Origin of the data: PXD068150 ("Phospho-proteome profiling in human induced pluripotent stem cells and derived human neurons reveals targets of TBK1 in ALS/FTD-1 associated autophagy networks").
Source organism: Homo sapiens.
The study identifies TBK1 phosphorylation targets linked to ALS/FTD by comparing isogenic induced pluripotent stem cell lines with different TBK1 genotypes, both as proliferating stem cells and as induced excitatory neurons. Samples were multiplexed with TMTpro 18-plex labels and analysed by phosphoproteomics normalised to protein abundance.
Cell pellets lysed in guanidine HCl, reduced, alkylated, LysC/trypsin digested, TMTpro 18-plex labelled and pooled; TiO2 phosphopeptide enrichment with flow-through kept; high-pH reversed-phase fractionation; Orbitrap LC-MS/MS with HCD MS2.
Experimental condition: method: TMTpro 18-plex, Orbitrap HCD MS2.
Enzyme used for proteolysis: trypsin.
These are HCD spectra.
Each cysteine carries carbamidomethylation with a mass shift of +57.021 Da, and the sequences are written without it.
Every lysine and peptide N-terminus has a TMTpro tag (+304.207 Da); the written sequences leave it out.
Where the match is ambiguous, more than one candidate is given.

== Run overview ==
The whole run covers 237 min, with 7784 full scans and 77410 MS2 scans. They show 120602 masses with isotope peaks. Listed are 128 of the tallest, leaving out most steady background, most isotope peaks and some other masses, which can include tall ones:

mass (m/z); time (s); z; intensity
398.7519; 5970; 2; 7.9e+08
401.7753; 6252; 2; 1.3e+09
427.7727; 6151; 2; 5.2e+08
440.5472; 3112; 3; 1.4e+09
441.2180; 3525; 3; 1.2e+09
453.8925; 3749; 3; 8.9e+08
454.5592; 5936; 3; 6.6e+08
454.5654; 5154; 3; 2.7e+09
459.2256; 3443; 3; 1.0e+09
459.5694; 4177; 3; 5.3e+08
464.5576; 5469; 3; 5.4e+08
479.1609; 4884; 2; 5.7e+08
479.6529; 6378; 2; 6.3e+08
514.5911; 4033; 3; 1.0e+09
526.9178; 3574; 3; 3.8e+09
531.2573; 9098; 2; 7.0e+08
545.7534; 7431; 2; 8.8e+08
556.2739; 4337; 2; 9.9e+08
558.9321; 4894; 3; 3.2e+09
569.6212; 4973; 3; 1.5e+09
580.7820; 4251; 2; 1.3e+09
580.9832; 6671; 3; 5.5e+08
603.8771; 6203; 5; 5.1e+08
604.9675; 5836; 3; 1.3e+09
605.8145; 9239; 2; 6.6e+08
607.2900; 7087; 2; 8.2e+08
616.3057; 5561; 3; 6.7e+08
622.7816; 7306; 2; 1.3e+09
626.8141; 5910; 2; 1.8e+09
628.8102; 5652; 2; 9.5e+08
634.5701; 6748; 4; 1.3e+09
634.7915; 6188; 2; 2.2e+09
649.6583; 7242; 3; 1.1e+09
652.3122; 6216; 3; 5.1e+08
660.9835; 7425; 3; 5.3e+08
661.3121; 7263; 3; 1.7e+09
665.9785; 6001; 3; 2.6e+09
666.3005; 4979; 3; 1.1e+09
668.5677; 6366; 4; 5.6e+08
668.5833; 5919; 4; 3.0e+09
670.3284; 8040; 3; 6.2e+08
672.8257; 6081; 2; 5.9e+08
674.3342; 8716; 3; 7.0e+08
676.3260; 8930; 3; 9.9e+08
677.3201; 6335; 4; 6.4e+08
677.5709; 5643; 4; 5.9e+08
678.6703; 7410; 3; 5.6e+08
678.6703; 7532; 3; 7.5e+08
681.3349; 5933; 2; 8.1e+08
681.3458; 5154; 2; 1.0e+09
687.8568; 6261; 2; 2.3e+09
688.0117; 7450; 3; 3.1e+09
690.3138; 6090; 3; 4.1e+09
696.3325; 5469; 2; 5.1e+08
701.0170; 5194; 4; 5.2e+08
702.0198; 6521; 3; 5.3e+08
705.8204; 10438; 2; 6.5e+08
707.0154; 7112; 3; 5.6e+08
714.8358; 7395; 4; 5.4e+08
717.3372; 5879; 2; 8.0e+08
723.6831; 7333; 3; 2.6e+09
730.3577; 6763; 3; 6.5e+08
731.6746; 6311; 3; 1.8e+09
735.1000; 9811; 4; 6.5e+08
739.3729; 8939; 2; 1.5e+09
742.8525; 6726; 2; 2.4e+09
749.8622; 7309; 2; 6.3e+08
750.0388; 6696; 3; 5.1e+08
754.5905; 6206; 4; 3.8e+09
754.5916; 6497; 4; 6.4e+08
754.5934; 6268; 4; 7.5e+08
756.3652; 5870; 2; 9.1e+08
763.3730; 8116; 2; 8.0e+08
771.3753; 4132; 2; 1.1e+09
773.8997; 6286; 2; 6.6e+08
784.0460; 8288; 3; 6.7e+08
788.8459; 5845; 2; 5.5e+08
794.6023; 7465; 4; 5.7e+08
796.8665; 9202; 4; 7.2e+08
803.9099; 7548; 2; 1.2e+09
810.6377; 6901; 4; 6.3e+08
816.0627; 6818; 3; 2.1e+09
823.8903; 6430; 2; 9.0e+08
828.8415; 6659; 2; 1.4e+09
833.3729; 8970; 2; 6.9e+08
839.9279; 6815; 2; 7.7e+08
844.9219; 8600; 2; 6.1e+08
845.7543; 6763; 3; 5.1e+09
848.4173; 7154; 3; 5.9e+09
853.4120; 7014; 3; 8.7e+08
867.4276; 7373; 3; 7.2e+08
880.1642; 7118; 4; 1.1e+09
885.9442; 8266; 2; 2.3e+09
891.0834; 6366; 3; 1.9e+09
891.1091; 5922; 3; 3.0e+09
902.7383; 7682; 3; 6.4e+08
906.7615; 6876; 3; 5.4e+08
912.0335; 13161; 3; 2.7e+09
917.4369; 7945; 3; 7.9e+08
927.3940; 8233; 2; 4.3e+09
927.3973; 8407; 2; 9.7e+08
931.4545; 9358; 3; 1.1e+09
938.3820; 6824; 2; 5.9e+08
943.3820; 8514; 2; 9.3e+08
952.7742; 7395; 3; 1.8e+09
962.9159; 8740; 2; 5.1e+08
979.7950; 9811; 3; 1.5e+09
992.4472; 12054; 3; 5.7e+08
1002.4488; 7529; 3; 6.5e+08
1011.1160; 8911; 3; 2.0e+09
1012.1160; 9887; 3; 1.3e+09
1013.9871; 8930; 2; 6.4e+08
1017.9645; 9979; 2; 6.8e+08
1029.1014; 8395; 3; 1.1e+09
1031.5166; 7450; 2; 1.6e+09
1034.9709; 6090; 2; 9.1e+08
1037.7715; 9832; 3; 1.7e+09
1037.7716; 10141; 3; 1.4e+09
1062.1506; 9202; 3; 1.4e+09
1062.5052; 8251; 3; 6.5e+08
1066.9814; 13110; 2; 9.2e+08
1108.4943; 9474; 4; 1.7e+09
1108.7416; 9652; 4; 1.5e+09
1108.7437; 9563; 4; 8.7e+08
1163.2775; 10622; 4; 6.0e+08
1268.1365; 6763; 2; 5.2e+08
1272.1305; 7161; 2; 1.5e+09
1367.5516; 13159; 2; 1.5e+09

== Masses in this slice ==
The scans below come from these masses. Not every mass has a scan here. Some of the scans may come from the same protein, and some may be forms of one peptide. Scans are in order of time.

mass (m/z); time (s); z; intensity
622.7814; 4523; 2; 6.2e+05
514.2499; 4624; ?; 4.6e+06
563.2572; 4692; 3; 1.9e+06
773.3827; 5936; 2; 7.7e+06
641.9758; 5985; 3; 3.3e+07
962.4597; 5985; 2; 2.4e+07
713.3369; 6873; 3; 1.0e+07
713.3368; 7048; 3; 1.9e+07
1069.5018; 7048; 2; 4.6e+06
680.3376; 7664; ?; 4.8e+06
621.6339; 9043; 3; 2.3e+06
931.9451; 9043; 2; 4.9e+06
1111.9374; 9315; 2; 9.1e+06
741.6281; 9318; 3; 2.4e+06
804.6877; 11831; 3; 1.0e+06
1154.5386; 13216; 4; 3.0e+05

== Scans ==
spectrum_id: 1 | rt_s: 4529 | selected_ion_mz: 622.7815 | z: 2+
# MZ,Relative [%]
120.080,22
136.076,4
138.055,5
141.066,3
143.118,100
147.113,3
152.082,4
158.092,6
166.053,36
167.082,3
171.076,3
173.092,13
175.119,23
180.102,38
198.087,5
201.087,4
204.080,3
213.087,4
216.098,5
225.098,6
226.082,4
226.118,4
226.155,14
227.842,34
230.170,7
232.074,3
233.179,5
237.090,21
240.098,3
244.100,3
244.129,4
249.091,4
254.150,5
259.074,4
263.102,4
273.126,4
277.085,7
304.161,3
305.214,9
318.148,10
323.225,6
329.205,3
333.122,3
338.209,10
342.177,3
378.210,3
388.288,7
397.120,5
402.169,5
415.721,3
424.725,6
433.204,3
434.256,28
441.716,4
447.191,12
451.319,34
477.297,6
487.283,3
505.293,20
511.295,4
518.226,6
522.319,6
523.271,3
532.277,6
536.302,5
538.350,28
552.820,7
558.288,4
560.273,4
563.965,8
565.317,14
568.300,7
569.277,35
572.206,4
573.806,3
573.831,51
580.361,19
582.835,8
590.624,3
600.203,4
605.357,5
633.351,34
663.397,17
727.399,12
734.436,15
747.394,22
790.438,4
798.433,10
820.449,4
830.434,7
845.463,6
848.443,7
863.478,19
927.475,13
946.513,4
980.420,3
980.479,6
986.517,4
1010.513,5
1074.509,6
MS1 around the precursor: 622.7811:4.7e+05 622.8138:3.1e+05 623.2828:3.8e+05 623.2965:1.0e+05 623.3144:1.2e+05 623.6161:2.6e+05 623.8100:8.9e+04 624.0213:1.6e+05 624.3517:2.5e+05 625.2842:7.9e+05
Annotated peaks:
m/z 166.053: y1
m/z 237.090: y2
m/z 397.120: y3
m/z 434.256: b1
m/z 505.293: b2
m/z 633.351: b3
m/z 747.394: b4
m/z 848.443: b5
m/z 173.092: y2-CH4SO
m/z 333.122: y3-CH4SO
m/z 487.283: b2-H2O
m/z 830.434: b5-H2O
m/z 477.297: a2
m/z 605.357: a3
m/z 820.449: a5
m/z 305.214: cleaved tag
Match: EAQNTCAM[+15.9949] (99%)
Protein: Dihydrolipoyllysine-residue succinyltransferase component of 2-oxoglutarate dehydrogenase complex, mitochondrial (DLST, P36957)

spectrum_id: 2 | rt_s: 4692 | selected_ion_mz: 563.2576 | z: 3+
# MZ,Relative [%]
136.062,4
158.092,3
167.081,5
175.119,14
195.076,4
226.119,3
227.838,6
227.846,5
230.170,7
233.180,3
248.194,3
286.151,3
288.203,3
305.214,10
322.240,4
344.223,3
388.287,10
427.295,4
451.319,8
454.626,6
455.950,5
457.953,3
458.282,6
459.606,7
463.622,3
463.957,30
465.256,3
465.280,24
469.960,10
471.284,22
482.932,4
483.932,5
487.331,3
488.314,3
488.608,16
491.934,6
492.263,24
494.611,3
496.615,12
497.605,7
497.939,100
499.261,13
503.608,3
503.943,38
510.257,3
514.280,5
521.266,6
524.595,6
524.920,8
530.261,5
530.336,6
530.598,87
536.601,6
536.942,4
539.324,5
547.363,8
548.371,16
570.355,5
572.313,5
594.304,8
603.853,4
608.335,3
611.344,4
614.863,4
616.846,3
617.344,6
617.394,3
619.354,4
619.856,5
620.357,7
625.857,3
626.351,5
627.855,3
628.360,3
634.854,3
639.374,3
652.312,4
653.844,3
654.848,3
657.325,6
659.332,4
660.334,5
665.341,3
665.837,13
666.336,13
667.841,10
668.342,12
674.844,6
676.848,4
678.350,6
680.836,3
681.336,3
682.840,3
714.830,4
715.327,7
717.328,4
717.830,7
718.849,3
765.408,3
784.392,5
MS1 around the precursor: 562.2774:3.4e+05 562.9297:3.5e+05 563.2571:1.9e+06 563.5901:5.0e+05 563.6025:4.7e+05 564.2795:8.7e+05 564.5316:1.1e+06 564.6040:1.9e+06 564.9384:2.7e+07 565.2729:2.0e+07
Annotated peaks: none
Match: not identified

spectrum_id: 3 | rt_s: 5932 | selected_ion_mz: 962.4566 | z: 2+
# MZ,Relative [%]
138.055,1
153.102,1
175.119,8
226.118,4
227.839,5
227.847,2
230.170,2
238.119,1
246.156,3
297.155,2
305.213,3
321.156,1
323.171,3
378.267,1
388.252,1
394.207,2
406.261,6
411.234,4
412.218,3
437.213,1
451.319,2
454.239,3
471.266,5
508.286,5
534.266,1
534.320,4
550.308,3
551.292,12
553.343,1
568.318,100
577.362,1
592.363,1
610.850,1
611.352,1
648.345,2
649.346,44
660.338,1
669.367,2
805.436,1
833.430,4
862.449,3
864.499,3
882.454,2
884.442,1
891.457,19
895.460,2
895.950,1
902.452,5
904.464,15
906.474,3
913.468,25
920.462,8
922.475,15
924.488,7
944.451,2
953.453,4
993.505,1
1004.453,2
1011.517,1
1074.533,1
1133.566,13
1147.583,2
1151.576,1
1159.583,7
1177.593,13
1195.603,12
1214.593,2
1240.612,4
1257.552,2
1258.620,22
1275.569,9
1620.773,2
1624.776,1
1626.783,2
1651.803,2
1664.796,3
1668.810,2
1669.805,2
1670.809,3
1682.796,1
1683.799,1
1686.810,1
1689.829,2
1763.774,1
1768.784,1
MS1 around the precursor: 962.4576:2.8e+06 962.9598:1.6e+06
Annotated peaks:
m/z 175.119: y1
m/z 246.156: y2
m/z 471.266: y4
m/z 568.318: y5
m/z 669.367: y6
m/z 1004.453: y9
m/z 1275.569: y12
m/z 406.261: b1
m/z 534.320: b2
m/z 649.346: b3
m/z 833.430: b5
m/z 920.462: b6
m/z 1074.533: b8
m/z 454.239: y4-NH3
m/z 551.292: y5-NH3
m/z 906.474: y9-H3PO4
m/z 993.505: y10-H3PO4
m/z 1177.593: y12-H3PO4
m/z 1257.552: y12-H2O
m/z 902.452: b6-H2O
m/z 1258.620: b10-H3PO4
m/z 378.267: a1
m/z 805.436: a5
m/z 913.468: p-H3PO4 2+
m/z 953.453: p-H2O 2+
m/z 226.118: int. PQ
m/z 297.155: int. PQA
m/z 323.171: int. PPQ
m/z 394.207: int. PPQA
m/z 305.213: cleaved tag
Match: TQDPSSPGT[+79.9663]TPPQAR (70%) or TQDPSSPGTT[+79.9663]PPQAR (20%) or TQDPSS[+79.9663]PGTTPPQAR (5%)
Too few site-determining ions to place the modification firmly.
Protein: Chromatin assembly factor 1 subunit B (CHAF1B, Q13112)

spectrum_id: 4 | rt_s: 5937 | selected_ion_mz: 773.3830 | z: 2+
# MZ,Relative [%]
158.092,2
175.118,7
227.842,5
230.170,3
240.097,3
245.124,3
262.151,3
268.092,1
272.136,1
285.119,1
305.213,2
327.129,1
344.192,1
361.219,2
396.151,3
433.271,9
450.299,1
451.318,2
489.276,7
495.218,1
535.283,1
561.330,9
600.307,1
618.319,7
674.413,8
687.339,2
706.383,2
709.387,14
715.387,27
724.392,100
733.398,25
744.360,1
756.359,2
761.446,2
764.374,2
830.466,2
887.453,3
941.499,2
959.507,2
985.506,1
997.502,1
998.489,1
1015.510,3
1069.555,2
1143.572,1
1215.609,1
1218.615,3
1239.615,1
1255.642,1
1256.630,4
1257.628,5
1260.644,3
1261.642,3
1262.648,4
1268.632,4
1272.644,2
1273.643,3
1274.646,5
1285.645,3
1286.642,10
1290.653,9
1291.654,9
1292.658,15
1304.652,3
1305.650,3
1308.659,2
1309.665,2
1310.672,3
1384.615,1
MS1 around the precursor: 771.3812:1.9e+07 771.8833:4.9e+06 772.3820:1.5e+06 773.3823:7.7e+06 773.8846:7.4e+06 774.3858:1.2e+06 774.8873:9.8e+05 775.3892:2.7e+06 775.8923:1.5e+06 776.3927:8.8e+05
Annotated peaks:
m/z 175.118: y1
m/z 262.151: y2
m/z 361.219: y3
m/z 489.276: y4
m/z 618.319: y5
m/z 433.271: b1
m/z 561.330: b2
m/z 674.413: b3
m/z 761.446: b4
m/z 158.092: y1-NH3
m/z 245.124: y2-NH3
m/z 344.192: y3-NH3
m/z 600.307: y5-H2O
m/z 687.339: y6-H3PO4
m/z 887.453: y8-H3PO4
m/z 1015.510: y9-H3PO4
m/z 830.466: b5-H3PO4
m/z 959.507: b6-H3PO4
m/z 724.392: p-H3PO4 2+
m/z 764.374: p-H2O 2+
m/z 305.213: cleaved tag
Match: QQLSS[+79.9663]EQVSR (99%)
Protein: RNA-binding protein 28 (RBM28, Q9NW13)

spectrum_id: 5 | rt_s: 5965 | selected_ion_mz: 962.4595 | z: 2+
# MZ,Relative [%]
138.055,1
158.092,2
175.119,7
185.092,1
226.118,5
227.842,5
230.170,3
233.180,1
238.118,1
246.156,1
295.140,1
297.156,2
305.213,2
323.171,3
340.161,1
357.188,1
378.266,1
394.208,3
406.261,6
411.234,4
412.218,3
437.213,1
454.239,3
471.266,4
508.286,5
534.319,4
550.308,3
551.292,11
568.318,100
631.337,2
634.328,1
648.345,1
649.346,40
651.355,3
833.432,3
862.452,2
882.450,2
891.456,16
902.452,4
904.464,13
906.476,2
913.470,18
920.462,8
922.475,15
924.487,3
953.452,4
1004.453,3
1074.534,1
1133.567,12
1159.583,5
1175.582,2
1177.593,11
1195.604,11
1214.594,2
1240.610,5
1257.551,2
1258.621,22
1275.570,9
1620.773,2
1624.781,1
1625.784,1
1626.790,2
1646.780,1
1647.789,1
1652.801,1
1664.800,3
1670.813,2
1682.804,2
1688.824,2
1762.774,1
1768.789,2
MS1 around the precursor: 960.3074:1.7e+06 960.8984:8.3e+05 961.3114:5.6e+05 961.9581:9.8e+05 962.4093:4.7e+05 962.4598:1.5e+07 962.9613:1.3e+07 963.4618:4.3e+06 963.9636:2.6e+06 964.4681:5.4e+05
Annotated peaks:
m/z 175.119: y1
m/z 246.156: y2
m/z 471.266: y4
m/z 568.318: y5
m/z 1004.453: y9
m/z 1275.570: y12
m/z 406.261: b1
m/z 534.319: b2
m/z 649.346: b3
m/z 833.432: b5
m/z 920.462: b6
m/z 1074.534: b8
m/z 1175.582: b9
m/z 158.092: y1-NH3
m/z 357.188: y3-NH3
m/z 454.239: y4-NH3
m/z 551.292: y5-NH3
m/z 651.355: y6-H3PO4
m/z 906.476: y9-H3PO4
m/z 1177.593: y12-H3PO4
m/z 1257.551: y12-H2O
m/z 631.337: b3-H2O
m/z 902.452: b6-H2O
m/z 1258.621: b10-H3PO4
m/z 378.266: a1
m/z 913.470: p-H3PO4 2+
m/z 953.452: p-H2O 2+
m/z 185.092: int. PS
m/z 226.118: int. PQ
m/z 297.156: int. PQA
m/z 323.171: int. PPQ
m/z 394.208: int. PPQA
m/z 305.213: cleaved tag
Match: TQDPSSPGTT[+79.9663]PPQAR (99%)
Protein: Chromatin assembly factor 1 subunit B (CHAF1B, Q13112)

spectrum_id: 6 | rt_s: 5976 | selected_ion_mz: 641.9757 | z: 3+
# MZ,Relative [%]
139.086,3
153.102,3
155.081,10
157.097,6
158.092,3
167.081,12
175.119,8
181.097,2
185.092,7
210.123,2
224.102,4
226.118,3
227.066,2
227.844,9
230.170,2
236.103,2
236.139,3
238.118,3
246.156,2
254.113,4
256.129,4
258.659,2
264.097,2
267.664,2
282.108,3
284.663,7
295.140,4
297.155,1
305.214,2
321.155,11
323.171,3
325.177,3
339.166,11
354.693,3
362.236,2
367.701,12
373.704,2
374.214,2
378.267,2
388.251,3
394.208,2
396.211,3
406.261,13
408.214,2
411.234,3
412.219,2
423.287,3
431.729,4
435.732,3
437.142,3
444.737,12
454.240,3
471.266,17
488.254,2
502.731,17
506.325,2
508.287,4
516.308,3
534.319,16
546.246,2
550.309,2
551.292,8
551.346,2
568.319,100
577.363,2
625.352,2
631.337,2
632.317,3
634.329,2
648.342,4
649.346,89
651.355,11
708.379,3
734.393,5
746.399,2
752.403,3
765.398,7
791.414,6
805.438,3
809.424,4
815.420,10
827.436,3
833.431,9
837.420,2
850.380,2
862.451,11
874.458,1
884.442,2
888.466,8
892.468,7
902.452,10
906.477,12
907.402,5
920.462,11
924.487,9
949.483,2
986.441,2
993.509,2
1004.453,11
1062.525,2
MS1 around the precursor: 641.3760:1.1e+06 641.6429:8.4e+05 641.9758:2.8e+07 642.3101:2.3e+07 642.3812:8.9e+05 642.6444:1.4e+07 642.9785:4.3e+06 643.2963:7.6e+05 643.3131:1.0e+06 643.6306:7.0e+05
Same neutral mass as scan 5, at another charge and at about the same time. Shared peaks include scan 5's b3, b5, b6, y1, y2, y4, y5 and y9.
Annotated peaks:
m/z 175.119: y1
m/z 246.156: y2
m/z 374.214: y3
m/z 471.266: y4
m/z 236.139: y4 2+
m/z 568.319: y5
m/z 284.663: y5 2+
m/z 850.380: y7
m/z 907.402: y8
m/z 1004.453: y9
m/z 502.731: y9 2+
m/z 546.246: y10 2+
m/z 406.261: b1
m/z 534.319: b2
m/z 649.346: b3
m/z 746.399: b4
m/z 833.431: b5
m/z 920.462: b6
m/z 158.092: y1-NH3
m/z 454.240: y4-NH3
m/z 551.292: y5-NH3
m/z 651.355: y6-H3PO4
m/z 752.403: y7-H3PO4
m/z 809.424: y8-H3PO4
m/z 906.477: y9-H3PO4
m/z 986.441: y9-H2O
m/z 993.509: y10-H3PO4
m/z 516.308: b2-H2O
m/z 631.337: b3-H2O
m/z 632.317: b3-NH3
m/z 815.420: b5-H2O
m/z 902.452: b6-H2O
m/z 378.267: a1
m/z 506.325: a2
m/z 805.438: a5
m/z 892.468: a6
m/z 155.081: int. PG
m/z 157.097: int. PS-CO
m/z 167.081: int. PS-H2O
m/z 185.092: int. PS
m/z 226.118: int. PQ
m/z 238.118: int. PGT-H2O
m/z 256.129: int. PGT
m/z 297.155: int. PQA
m/z 323.171: int. PPQ
m/z 394.208: int. PPQA
m/z 437.142: int. PGTT[+79.9663]
m/z 305.214: cleaved tag
Match: TQDPSSPGTT[+79.9663]PPQAR (95%)
Protein: Chromatin assembly factor 1 subunit B (CHAF1B, Q13112)

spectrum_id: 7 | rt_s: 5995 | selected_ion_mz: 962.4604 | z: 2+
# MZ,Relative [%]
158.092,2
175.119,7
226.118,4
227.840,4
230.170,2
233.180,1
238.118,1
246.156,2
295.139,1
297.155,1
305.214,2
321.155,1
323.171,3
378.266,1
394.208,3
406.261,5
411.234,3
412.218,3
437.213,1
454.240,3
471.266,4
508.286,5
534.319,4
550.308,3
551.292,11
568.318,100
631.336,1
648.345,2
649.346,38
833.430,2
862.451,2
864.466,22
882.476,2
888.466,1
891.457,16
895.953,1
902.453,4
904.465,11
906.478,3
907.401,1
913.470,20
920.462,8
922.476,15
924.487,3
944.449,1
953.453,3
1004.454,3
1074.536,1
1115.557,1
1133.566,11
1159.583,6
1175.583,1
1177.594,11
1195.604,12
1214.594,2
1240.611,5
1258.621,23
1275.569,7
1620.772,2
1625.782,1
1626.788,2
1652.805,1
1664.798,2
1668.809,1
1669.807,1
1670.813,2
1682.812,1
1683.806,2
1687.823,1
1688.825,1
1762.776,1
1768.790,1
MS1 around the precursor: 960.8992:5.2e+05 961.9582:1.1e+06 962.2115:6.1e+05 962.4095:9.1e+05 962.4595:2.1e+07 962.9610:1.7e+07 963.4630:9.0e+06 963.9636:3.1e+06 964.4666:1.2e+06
Same neutral mass as scan 6, in a different charge state and at about the same time. Shared peaks include that scan's b5, b6, y1, y2, y4, y5, y8 and y9.
Annotated peaks:
m/z 175.119: y1
m/z 246.156: y2
m/z 471.266: y4
m/z 568.318: y5
m/z 907.401: y8
m/z 1004.454: y9
m/z 1275.569: y12
m/z 406.261: b1
m/z 534.319: b2
m/z 649.346: b3
m/z 833.430: b5
m/z 920.462: b6
m/z 1074.536: b8
m/z 1175.583: b9
m/z 158.092: y1-NH3
m/z 454.240: y4-NH3
m/z 551.292: y5-NH3
m/z 906.478: y9-H3PO4
m/z 1177.594: y12-H3PO4
m/z 631.336: b3-H2O
m/z 902.453: b6-H2O
m/z 1258.621: b10-H3PO4
m/z 378.266: a1
m/z 913.470: p-H3PO4 2+
m/z 953.453: p-H2O 2+
m/z 226.118: int. PQ
m/z 297.155: int. PQA
m/z 323.171: int. PPQ
m/z 394.208: int. PPQA
m/z 305.214: cleaved tag
Match: TQDPSSPGTT[+79.9663]PPQAR (98%)
Protein: Chromatin assembly factor 1 subunit B (CHAF1B, Q13112)

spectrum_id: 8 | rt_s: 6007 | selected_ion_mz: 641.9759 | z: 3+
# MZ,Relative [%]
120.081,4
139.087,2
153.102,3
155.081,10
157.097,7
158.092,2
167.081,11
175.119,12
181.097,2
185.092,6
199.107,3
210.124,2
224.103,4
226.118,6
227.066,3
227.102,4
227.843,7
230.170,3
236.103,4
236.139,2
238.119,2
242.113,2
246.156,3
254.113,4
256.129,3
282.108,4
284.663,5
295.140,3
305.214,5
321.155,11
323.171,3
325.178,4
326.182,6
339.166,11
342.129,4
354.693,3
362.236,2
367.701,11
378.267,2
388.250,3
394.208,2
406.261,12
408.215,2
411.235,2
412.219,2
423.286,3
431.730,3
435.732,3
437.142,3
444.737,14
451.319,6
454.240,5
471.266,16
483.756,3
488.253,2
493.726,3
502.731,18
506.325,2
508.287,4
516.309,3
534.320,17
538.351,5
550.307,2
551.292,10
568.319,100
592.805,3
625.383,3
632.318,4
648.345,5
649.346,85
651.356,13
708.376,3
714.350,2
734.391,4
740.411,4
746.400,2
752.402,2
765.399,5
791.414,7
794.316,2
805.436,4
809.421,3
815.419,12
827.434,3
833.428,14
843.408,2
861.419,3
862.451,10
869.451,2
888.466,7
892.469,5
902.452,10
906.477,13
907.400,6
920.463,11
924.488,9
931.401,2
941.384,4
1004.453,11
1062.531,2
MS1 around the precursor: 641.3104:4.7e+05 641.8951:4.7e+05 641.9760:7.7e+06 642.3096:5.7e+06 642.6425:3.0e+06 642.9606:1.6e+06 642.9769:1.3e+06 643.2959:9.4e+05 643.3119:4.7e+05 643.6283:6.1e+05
Same neutral mass as scan 7, at another charge and at about the same time. Recurring here: that scan's b5, b6, y1, y2, y4, y5, y8 and y9.
Annotated peaks:
m/z 175.119: y1
m/z 246.156: y2
m/z 471.266: y4
m/z 236.139: y4 2+
m/z 568.319: y5
m/z 284.663: y5 2+
m/z 907.400: y8
m/z 1004.453: y9
m/z 502.731: y9 2+
m/z 406.261: b1
m/z 534.320: b2
m/z 649.346: b3
m/z 746.400: b4
m/z 833.428: b5
m/z 920.463: b6
m/z 158.092: y1-NH3
m/z 454.240: y4-NH3
m/z 551.292: y5-NH3
m/z 651.356: y6-H3PO4
m/z 326.182: y6-H3PO4 2+
m/z 752.402: y7-H3PO4
m/z 809.421: y8-H3PO4
m/z 906.477: y9-H3PO4
m/z 493.726: y9-H2O 2+
m/z 516.309: b2-H2O
m/z 632.318: b3-NH3
m/z 815.419: b5-H2O
m/z 902.452: b6-H2O
m/z 378.267: a1
m/z 506.325: a2
m/z 805.436: a5
m/z 892.469: a6
m/z 155.081: int. PG
m/z 157.097: int. PS-CO
m/z 167.081: int. PS-H2O
m/z 185.092: int. PS
m/z 224.103: int. SPG-H2O
m/z 226.118: int. PQ
m/z 238.119: int. PGT-H2O
m/z 242.113: int. SPG
m/z 256.129: int. PGT
m/z 323.171: int. PPQ
m/z 394.208: int. PPQA
m/z 437.142: int. PGTT[+79.9663]
m/z 305.214: cleaved tag
Match: TQDPSSPGTT[+79.9663]PPQAR (98%)
Protein: Chromatin assembly factor 1 subunit B (CHAF1B, Q13112)

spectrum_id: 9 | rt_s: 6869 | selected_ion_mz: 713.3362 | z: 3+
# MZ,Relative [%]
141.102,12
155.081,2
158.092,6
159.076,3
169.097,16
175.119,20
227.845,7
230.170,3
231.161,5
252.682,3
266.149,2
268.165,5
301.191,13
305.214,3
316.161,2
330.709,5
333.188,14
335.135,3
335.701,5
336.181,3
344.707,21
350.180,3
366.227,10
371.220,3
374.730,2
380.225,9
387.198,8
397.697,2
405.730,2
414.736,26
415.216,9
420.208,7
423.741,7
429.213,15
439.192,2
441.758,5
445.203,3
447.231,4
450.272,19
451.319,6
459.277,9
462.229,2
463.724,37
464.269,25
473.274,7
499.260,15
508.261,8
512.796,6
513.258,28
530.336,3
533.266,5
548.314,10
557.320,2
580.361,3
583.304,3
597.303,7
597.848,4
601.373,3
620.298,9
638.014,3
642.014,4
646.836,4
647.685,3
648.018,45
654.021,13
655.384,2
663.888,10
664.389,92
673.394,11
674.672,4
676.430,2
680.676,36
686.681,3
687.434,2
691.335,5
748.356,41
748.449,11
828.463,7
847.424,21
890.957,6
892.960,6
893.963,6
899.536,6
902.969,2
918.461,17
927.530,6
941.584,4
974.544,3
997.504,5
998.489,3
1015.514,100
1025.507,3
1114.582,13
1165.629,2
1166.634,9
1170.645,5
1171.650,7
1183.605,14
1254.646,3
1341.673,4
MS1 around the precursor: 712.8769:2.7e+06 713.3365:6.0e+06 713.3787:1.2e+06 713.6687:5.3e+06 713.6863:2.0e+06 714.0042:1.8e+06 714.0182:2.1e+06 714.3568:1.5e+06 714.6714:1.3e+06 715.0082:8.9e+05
Annotated peaks:
m/z 175.119: y1
m/z 333.188: y3
m/z 462.229: y4
m/z 533.266: y5
m/z 620.298: y6
m/z 691.335: y7
m/z 748.356: y8
m/z 847.424: y9
m/z 918.461: y10
m/z 1015.514: y11
m/z 508.261: y11 2+
m/z 1114.582: y12
m/z 231.161: b1 2+
m/z 350.180: b3 2+
m/z 429.213: b5 2+
m/z 158.092: y1-NH3
m/z 316.161: y3-NH3
m/z 445.203: y4-NH3
m/z 997.504: y11-H2O
m/z 998.489: y11-NH3
m/z 499.260: y11-H2O 2+
m/z 1183.605: y13-H3PO4
m/z 1254.646: y14-H3PO4
m/z 1341.673: y15-H3PO4
m/z 601.373: b3-H3PO4
m/z 301.191: b3-H3PO4 2+
m/z 344.707: b4-H3PO4 2+
m/z 380.225: b5-H3PO4 2+
m/z 420.208: b5-H2O 2+
m/z 463.724: b6-H3PO4 2+
m/z 1025.507: b7-H3PO4
m/z 513.258: b7-H3PO4 2+
m/z 597.303: b9-H3PO4 2+
m/z 646.836: b10-H3PO4 2+
m/z 680.676: p-H3PO4 3+
m/z 141.102: int. PA-CO
m/z 159.076: int. SA
m/z 169.097: int. PA
m/z 268.165: int. VPA
m/z 305.214: cleaved tag
Match: RAS[+79.9663]SAS[+79.9663]VPAVGASAEGTR (98%)
Protein: Pantothenate kinase 2, mitochondrial (PANK2, Q9BZ23)

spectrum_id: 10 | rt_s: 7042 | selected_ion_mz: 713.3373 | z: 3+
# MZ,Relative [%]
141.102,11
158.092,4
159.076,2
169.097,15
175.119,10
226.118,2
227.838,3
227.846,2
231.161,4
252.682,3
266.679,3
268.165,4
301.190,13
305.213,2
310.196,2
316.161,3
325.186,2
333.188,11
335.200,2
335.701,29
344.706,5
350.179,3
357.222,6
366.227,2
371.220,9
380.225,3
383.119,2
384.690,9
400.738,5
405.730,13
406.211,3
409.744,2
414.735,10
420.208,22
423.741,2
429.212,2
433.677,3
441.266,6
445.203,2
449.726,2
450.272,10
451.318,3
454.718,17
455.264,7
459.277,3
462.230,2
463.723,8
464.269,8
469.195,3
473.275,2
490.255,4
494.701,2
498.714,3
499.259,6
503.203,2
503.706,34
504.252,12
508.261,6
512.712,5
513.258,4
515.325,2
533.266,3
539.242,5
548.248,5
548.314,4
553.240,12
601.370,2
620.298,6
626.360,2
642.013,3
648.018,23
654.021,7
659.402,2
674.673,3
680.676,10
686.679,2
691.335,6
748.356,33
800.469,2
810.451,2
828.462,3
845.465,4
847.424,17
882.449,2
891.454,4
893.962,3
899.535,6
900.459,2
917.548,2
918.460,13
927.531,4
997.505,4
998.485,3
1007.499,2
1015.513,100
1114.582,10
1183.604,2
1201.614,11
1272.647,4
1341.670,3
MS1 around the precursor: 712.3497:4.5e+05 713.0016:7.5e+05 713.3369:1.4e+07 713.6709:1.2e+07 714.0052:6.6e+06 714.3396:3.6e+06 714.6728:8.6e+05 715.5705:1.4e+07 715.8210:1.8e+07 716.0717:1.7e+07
Same precursor as scan 9, but 3 min later. A modification may sit on another residue here, which would move the fragments between the two sites. Shared peaks include scan 9's y6, y7, y8, y9, y10, y11, y11 2+ and y12.
Annotated peaks:
m/z 175.119: y1
m/z 333.188: y3
m/z 462.230: y4
m/z 533.266: y5
m/z 620.298: y6
m/z 691.335: y7
m/z 748.356: y8
m/z 847.424: y9
m/z 918.460: y10
m/z 1015.513: y11
m/z 508.261: y11 2+
m/z 1114.582: y12
m/z 1201.614: y13
m/z 1272.647: y14
m/z 231.161: b1 2+
m/z 266.679: b2 2+
m/z 350.179: b3 2+
m/z 433.677: b4 2+
m/z 469.195: b5 2+
m/z 512.712: b6 2+
m/z 158.092: y1-NH3
m/z 316.161: y3-NH3
m/z 445.203: y4-NH3
m/z 900.459: y10-H2O
m/z 997.505: y11-H2O
m/z 998.485: y11-NH3
m/z 499.259: y11-H2O 2+
m/z 1183.604: y13-H2O
m/z 1341.670: y15-H3PO4
m/z 515.325: b2-NH3
m/z 601.370: b3-H3PO4
m/z 301.190: b3-H3PO4 2+
m/z 384.690: b4-H3PO4 2+
m/z 420.208: b5-H3PO4 2+
m/z 463.723: b6-H3PO4 2+
m/z 503.706: b6-H2O 2+
m/z 513.258: b7-H3PO4 2+
m/z 553.240: b7-H2O 2+
m/z 680.676: p-H3PO4 3+
m/z 141.102: int. PA-CO
m/z 159.076: int. AS
m/z 169.097: int. PA
m/z 268.165: int. VPA
m/z 325.186: int. PAVG
m/z 305.213: cleaved tag
Match: RAS[+79.9663]S[+79.9663]ASVPAVGASAEGTR (98%)
Protein: Pantothenate kinase 2, mitochondrial (PANK2, Q9BZ23)

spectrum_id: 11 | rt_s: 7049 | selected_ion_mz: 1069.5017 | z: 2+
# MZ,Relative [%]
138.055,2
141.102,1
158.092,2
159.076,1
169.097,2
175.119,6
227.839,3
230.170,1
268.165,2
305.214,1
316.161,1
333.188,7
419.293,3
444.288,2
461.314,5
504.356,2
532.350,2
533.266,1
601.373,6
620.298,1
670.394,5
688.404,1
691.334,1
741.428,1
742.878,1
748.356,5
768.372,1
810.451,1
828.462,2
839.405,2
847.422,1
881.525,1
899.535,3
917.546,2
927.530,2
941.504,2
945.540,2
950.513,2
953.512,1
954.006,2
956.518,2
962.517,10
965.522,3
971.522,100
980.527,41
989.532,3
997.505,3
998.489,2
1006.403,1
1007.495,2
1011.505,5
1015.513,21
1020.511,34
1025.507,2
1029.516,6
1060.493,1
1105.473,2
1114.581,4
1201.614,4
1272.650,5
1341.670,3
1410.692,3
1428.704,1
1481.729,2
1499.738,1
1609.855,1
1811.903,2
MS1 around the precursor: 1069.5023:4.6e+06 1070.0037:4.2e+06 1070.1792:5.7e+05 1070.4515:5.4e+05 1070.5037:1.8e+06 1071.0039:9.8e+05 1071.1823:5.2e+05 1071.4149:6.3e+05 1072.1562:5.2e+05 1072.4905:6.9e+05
The same neutral mass as scan 10, in a different charge state and at about the same time. The peaks in common include that scan's y6, y7, y8, y9, y11, y12, y13 and y14.
Annotated peaks:
m/z 175.119: y1
m/z 333.188: y3
m/z 533.266: y5
m/z 620.298: y6
m/z 691.334: y7
m/z 748.356: y8
m/z 847.422: y9
m/z 1015.513: y11
m/z 1114.581: y12
m/z 1201.614: y13
m/z 1272.650: y14
m/z 461.314: b1
m/z 532.350: b2
m/z 158.092: y1-NH3
m/z 316.161: y3-NH3
m/z 997.505: y11-H2O
m/z 998.489: y11-NH3
m/z 1341.670: y15-H3PO4
m/z 601.373: b3-H3PO4
m/z 768.372: b4-H3PO4
m/z 839.405: b5-H3PO4
m/z 1006.403: b6-H2O
m/z 1025.507: b7-H3PO4
m/z 1105.473: b7-H2O
m/z 504.356: a2
m/z 1020.511: p-H3PO4 2+
m/z 1060.493: p-H2O 2+
m/z 268.165: int. VPA
m/z 305.214: cleaved tag
Match: RAS[+79.9663]S[+79.9663]ASVPAVGASAEGTR (99%)
Protein: Pantothenate kinase 2, mitochondrial (PANK2, Q9BZ23)

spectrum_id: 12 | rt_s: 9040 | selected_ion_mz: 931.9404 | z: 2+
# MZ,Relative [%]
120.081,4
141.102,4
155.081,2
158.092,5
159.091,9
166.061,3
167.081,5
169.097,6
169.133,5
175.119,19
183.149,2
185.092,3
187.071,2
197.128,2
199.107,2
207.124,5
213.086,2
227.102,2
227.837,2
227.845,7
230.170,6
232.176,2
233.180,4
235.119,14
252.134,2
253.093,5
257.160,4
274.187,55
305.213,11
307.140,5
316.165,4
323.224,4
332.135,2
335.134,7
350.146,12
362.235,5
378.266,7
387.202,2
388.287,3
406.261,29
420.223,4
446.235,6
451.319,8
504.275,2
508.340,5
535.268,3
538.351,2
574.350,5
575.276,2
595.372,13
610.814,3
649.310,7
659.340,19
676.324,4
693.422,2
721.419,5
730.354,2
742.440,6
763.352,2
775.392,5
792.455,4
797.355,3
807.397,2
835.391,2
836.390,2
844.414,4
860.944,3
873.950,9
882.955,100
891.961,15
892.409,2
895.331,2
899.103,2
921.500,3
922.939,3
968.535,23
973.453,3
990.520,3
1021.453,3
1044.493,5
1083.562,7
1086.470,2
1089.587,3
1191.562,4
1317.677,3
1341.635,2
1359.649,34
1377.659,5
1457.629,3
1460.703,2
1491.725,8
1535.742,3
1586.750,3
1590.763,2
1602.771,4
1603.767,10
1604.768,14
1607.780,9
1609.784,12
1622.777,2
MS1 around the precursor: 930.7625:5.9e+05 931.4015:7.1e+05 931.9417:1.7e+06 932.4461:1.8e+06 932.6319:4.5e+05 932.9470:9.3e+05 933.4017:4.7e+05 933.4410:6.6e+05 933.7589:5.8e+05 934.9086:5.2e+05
Annotated peaks:
m/z 175.119: y1
m/z 274.187: y2
m/z 446.235: y4
m/z 575.276: y5
m/z 676.324: y6
m/z 775.392: y7
m/z 1457.629: y13
m/z 406.261: b1
m/z 574.350: b3
m/z 721.419: b4
m/z 792.455: b5
m/z 921.500: b6
m/z 158.092: y1-NH3
m/z 257.160: y2-NH3
m/z 844.414: y8-H3PO4
m/z 973.453: y9-H3PO4
m/z 1044.493: y10-H3PO4
m/z 1191.562: y11-H3PO4
m/z 1359.649: y13-H3PO4
m/z 990.520: b7-H3PO4
m/z 1089.587: b8-H3PO4
m/z 1491.725: b12-H3PO4
m/z 378.266: a1
m/z 693.422: a4
m/z 882.955: p-H3PO4 2+
m/z 922.939: p-H2O 2+
m/z 141.102: int. PA-CO
m/z 169.097: int. PA
m/z 187.071: int. EG
m/z 316.165: int. PAF
m/z 387.202: int. PAFA
m/z 120.081: imm F
m/z 305.213: cleaved tag
Match: TPAFAES[+79.9663]VTEGDVR (90%)
Protein: Dihydrolipoyllysine-residue succinyltransferase component of 2-oxoglutarate dehydrogenase complex, mitochondrial (DLST, P36957)

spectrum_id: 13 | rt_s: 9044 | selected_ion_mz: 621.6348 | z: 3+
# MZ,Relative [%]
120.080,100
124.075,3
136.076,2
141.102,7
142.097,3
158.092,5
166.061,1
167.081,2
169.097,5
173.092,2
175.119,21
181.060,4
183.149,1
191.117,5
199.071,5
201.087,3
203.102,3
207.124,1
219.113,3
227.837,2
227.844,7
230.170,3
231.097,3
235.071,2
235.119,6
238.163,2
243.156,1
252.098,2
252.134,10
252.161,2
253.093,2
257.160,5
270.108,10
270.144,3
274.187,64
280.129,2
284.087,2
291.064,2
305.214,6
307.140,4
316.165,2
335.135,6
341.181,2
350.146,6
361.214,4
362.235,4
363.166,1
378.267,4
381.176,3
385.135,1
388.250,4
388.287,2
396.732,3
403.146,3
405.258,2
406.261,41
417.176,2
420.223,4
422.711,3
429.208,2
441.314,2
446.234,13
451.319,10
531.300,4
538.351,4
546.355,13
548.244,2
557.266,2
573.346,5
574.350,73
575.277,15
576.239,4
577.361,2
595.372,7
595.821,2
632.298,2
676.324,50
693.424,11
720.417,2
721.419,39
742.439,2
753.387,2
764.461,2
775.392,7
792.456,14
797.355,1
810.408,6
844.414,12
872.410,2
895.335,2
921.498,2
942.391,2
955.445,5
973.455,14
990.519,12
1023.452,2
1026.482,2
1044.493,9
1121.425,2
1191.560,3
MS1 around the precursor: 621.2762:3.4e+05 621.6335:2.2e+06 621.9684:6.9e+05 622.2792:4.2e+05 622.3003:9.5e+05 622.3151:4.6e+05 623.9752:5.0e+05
Same neutral mass as scan 12, in a different charge state and at about the same time. Recurring here: that scan's b5, b6, y1, y2, y4, y5, y6 and y7.
Annotated peaks:
m/z 175.119: y1
m/z 274.187: y2
m/z 446.234: y4
m/z 575.277: y5
m/z 676.324: y6
m/z 775.392: y7
m/z 942.391: y8
m/z 406.261: b1
m/z 574.350: b3
m/z 721.419: b4
m/z 792.456: b5
m/z 921.498: b6
m/z 158.092: y1-NH3
m/z 257.160: y2-NH3
m/z 429.208: y4-NH3
m/z 557.266: y5-H2O
m/z 844.414: y8-H3PO4
m/z 422.711: y8-H3PO4 2+
m/z 973.455: y9-H3PO4
m/z 1044.493: y10-H3PO4
m/z 1191.560: y11-H3PO4
m/z 990.519: b7-H3PO4
m/z 378.267: a1
m/z 546.355: a3
m/z 693.424: a4
m/z 764.461: a5
m/z 141.102: int. PA-CO
m/z 169.097: int. PA
m/z 173.092: int. AE-CO
m/z 191.117: int. AF-CO
m/z 201.087: int. AE
m/z 203.102: int. TE-CO
m/z 219.113: int. AF
m/z 231.097: int. TE
m/z 316.165: int. PAF
m/z 403.146: int. TEGD
m/z 120.080: imm F
m/z 305.214: cleaved tag
Match: TPAFAES[+79.9663]VTEGDVR (99%)
Protein: Dihydrolipoyllysine-residue succinyltransferase component of 2-oxoglutarate dehydrogenase complex, mitochondrial (DLST, P36957)

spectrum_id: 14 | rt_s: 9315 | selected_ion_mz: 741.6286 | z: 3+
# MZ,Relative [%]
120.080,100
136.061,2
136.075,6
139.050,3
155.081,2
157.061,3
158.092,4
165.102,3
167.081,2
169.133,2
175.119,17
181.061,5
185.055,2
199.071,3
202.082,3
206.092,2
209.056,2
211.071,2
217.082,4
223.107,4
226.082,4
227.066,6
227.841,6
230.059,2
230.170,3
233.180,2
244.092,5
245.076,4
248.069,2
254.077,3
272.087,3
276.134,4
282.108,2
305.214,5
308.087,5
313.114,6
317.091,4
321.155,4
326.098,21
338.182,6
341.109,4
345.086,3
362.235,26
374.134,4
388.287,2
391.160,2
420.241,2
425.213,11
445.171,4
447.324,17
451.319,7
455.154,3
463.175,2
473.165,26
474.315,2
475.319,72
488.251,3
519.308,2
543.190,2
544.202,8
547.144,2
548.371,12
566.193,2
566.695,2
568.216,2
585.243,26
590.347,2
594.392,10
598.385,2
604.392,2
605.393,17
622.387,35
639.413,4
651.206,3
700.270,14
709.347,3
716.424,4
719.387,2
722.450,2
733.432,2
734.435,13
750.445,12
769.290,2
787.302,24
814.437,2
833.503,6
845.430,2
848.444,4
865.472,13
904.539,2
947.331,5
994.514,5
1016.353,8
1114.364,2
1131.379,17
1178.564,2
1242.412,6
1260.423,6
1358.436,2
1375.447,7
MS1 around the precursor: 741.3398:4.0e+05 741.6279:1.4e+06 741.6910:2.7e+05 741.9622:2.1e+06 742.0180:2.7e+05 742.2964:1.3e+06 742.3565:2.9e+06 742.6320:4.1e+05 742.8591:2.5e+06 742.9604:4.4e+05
Annotated peaks:
m/z 175.119: y1
m/z 338.182: y2
m/z 425.213: y3
m/z 585.243: y4
m/z 700.270: y5
m/z 787.302: y6
m/z 947.331: y7
m/z 362.235: b1
m/z 475.319: b2
m/z 622.387: b3
m/z 750.445: b4
m/z 865.472: b5
m/z 994.514: b6
m/z 158.092: y1-NH3
m/z 321.155: y2-NH3
m/z 568.216: y4-NH3
m/z 769.290: y6-H2O
m/z 1016.353: y8-H3PO4
m/z 1131.379: y9-H3PO4
m/z 566.193: y9-H3PO4 2+
m/z 1260.423: y10-H3PO4
m/z 1375.447: y11-H3PO4
m/z 848.444: b5-NH3
m/z 1178.564: b8-H3PO4
m/z 447.324: a2
m/z 594.392: a3
m/z 722.450: a4
m/z 217.082: int. DE-CO
m/z 227.066: int. DE-H2O
m/z 230.059: int. CS-H2O
m/z 244.092: int. QD
m/z 245.076: int. DE
m/z 248.069: int. CS
m/z 276.134: int. FQ
m/z 391.160: int. FQD
m/z 120.080: imm F
m/z 136.075: imm Y
m/z 305.214: cleaved tag
m/z 566.695: y9-H3PO4 2+ iso1
Match: GLFQDEDS[+79.9663]CSDCSYR (99%)
Protein: SHC SH2 domain-binding protein 1 (SHCBP1, Q8NEM2)

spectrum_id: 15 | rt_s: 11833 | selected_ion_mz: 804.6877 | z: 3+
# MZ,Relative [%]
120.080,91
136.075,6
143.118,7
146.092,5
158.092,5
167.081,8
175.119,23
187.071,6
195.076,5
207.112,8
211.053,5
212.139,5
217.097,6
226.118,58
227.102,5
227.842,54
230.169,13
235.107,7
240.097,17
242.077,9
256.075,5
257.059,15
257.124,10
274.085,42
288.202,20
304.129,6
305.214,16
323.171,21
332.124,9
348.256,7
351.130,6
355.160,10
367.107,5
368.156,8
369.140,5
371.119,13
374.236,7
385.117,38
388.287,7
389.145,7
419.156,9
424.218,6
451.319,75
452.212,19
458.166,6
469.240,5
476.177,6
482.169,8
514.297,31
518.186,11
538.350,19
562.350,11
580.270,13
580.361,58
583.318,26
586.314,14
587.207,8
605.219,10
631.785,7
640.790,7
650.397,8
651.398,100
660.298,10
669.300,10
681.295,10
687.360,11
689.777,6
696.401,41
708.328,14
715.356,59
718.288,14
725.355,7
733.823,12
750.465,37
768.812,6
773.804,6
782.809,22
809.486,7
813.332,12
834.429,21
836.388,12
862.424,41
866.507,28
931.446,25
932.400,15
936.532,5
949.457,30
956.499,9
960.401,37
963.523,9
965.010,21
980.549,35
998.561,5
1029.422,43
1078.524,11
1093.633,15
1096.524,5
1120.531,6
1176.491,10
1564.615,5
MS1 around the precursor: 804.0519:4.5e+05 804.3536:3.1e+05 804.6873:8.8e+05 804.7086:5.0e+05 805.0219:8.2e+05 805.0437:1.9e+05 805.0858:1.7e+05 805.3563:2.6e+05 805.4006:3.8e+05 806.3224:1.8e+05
Annotated peaks: none
Match: not identified

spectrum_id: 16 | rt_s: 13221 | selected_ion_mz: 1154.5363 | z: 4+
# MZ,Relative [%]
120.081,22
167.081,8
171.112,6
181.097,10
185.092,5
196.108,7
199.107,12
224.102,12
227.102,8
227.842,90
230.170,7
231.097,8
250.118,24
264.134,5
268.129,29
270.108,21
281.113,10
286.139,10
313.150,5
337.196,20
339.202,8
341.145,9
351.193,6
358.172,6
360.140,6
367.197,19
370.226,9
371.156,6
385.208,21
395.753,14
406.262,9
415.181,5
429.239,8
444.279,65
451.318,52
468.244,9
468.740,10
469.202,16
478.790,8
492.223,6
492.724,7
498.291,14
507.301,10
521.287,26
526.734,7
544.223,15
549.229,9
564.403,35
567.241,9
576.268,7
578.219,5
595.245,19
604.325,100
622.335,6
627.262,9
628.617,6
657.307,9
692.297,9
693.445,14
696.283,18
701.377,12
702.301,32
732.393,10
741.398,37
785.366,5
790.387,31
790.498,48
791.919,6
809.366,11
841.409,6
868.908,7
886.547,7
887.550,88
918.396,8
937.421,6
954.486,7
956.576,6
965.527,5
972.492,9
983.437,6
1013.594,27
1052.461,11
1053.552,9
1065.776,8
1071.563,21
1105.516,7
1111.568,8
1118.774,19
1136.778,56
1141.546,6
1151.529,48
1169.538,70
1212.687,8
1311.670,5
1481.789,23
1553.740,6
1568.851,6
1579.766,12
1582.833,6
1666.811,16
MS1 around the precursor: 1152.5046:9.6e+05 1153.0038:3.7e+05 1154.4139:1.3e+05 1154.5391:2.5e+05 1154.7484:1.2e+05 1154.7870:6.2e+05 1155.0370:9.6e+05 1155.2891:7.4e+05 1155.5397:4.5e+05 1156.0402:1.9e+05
Annotated peaks:
m/z 451.318: y1
m/z 564.403: y2
m/z 693.445: y3
m/z 790.498: y4
m/z 395.753: y4 2+
m/z 887.550: y5
m/z 444.279: y5 2+
m/z 1111.568: y7
m/z 1579.766: y12
m/z 790.387: y12 2+
m/z 406.262: b1
m/z 521.287: b2
m/z 702.301: b3
m/z 983.437: b6
m/z 1169.538: b8
m/z 1553.740: b12
m/z 1666.811: b13
m/z 956.576: y6-H3PO4
m/z 478.790: y6-H3PO4 2+
m/z 1013.594: y7-H3PO4
m/z 507.301: y7-H3PO4 2+
m/z 1212.687: y9-H3PO4
m/z 1481.789: y12-H3PO4
m/z 741.398: y12-H3PO4 2+
m/z 1582.833: y13-H3PO4
m/z 791.919: y13-H3PO4 2+
m/z 604.325: b3-H3PO4
m/z 701.377: b4-H3PO4
m/z 972.492: b7-H3PO4
m/z 1052.461: b7-H2O
m/z 1071.563: b8-H3PO4
m/z 1151.529: b8-H2O
m/z 1568.851: b13-H3PO4
m/z 1141.546: a8
m/z 167.081: int. PS-H2O
m/z 171.112: int. PT-CO
m/z 181.097: int. PT-H2O
m/z 185.092: int. PS
m/z 199.107: int. PT
m/z 227.102: int. PE
m/z 231.097: int. TE
m/z 268.129: int. PTS-H2O
m/z 270.108: int. PGD
m/z 286.139: int. PTS
m/z 341.145: int. PGDA
m/z 360.140: int. TEE
m/z 371.156: int. TPGD
m/z 385.208: int. SVPT
m/z 415.181: int. PSTE
m/z 468.244: int. PPSSV
m/z 469.202: int. PGDAQ
m/z 498.291: int. PTSVI
m/z 544.223: int. PSTEE
m/z 657.307: int. PSTEEI
Match: TDT[+79.9663]PPSSVPTSVIST[+79.9663]PSTEEIQSETPGDAQGS[+79.9663]PPELK (35%) or TDT[+79.9663]PPSSVPTSVISTPSTEEIQS[+79.9663]ETPGDAQGS[+79.9663]PPELK (20%) or TDT[+79.9663]PPSSVPTSVISTPS[+79.9663]TEEIQSETPGDAQGS[+79.9663]PPELK (15%) or TDT[+79.9663]PPSSVPTSVIS[+79.9663]TPSTEEIQSETPGDAQGS[+79.9663]PPELK (15%)
Too few site-determining ions to place the modification firmly.
Protein: Chromatin assembly factor 1 subunit B (CHAF1B, Q13112)

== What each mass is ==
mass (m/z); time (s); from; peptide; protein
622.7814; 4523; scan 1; EAQNTCAM[+15.9949]; DLST
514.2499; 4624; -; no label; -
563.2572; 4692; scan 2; no label; -
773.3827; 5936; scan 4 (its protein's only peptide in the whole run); QQLSS[+79.9663]EQVSR; RBM28 (rests on one peptide)
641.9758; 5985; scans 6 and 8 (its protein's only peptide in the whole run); TQDPSSPGTT[+79.9663]PPQAR; CHAF1B (rests on one peptide)
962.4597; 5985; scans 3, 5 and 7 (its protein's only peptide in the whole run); TQDPSSPGTT[+79.9663]PPQAR; CHAF1B (rests on one peptide)
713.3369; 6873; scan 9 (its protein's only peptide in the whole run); RAS[+79.9663]SAS[+79.9663]VPAVGASAEGTR; PANK2 (rests on one peptide)
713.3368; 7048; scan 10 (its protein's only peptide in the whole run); RAS[+79.9663]S[+79.9663]ASVPAVGASAEGTR; PANK2 (rests on one peptide)
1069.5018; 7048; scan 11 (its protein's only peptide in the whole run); RAS[+79.9663]S[+79.9663]ASVPAVGASAEGTR; PANK2 (rests on one peptide)
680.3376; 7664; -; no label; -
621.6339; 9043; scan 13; TPAFAES[+79.9663]VTEGDVR; DLST
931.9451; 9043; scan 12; TPAFAES[+79.9663]VTEGDVR; DLST
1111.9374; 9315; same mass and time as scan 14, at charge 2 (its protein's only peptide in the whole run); GLFQDEDS[+79.9663]CSDCSYR; SHCBP1 (rests on one peptide)
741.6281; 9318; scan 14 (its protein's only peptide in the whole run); GLFQDEDS[+79.9663]CSDCSYR; SHCBP1 (rests on one peptide)
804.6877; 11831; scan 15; no label; -
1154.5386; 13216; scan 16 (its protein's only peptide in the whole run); TDT[+79.9663]PPSSVPTSVIST[+79.9663]PSTEEIQSETPGDAQGS[+79.9663]PPELK (site uncertain); CHAF1B (rests on one peptide)

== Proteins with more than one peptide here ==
- Scans 1, 12 and 13: 2 peptides of Dihydrolipoyllysine-residue succinyltransferase component of 2-oxoglutarate dehydrogenase complex, mitochondrial (DLST, P36957). These scans cover residues 75-88 and 240-247 of its 453 residues.
- Scans 3, 5, 6, 7, 8 and 16: 2 peptides of Chromatin assembly factor 1 subunit B (CHAF1B, Q13112). These scans cover residues 424-438 and 507-543 of its 559 residues.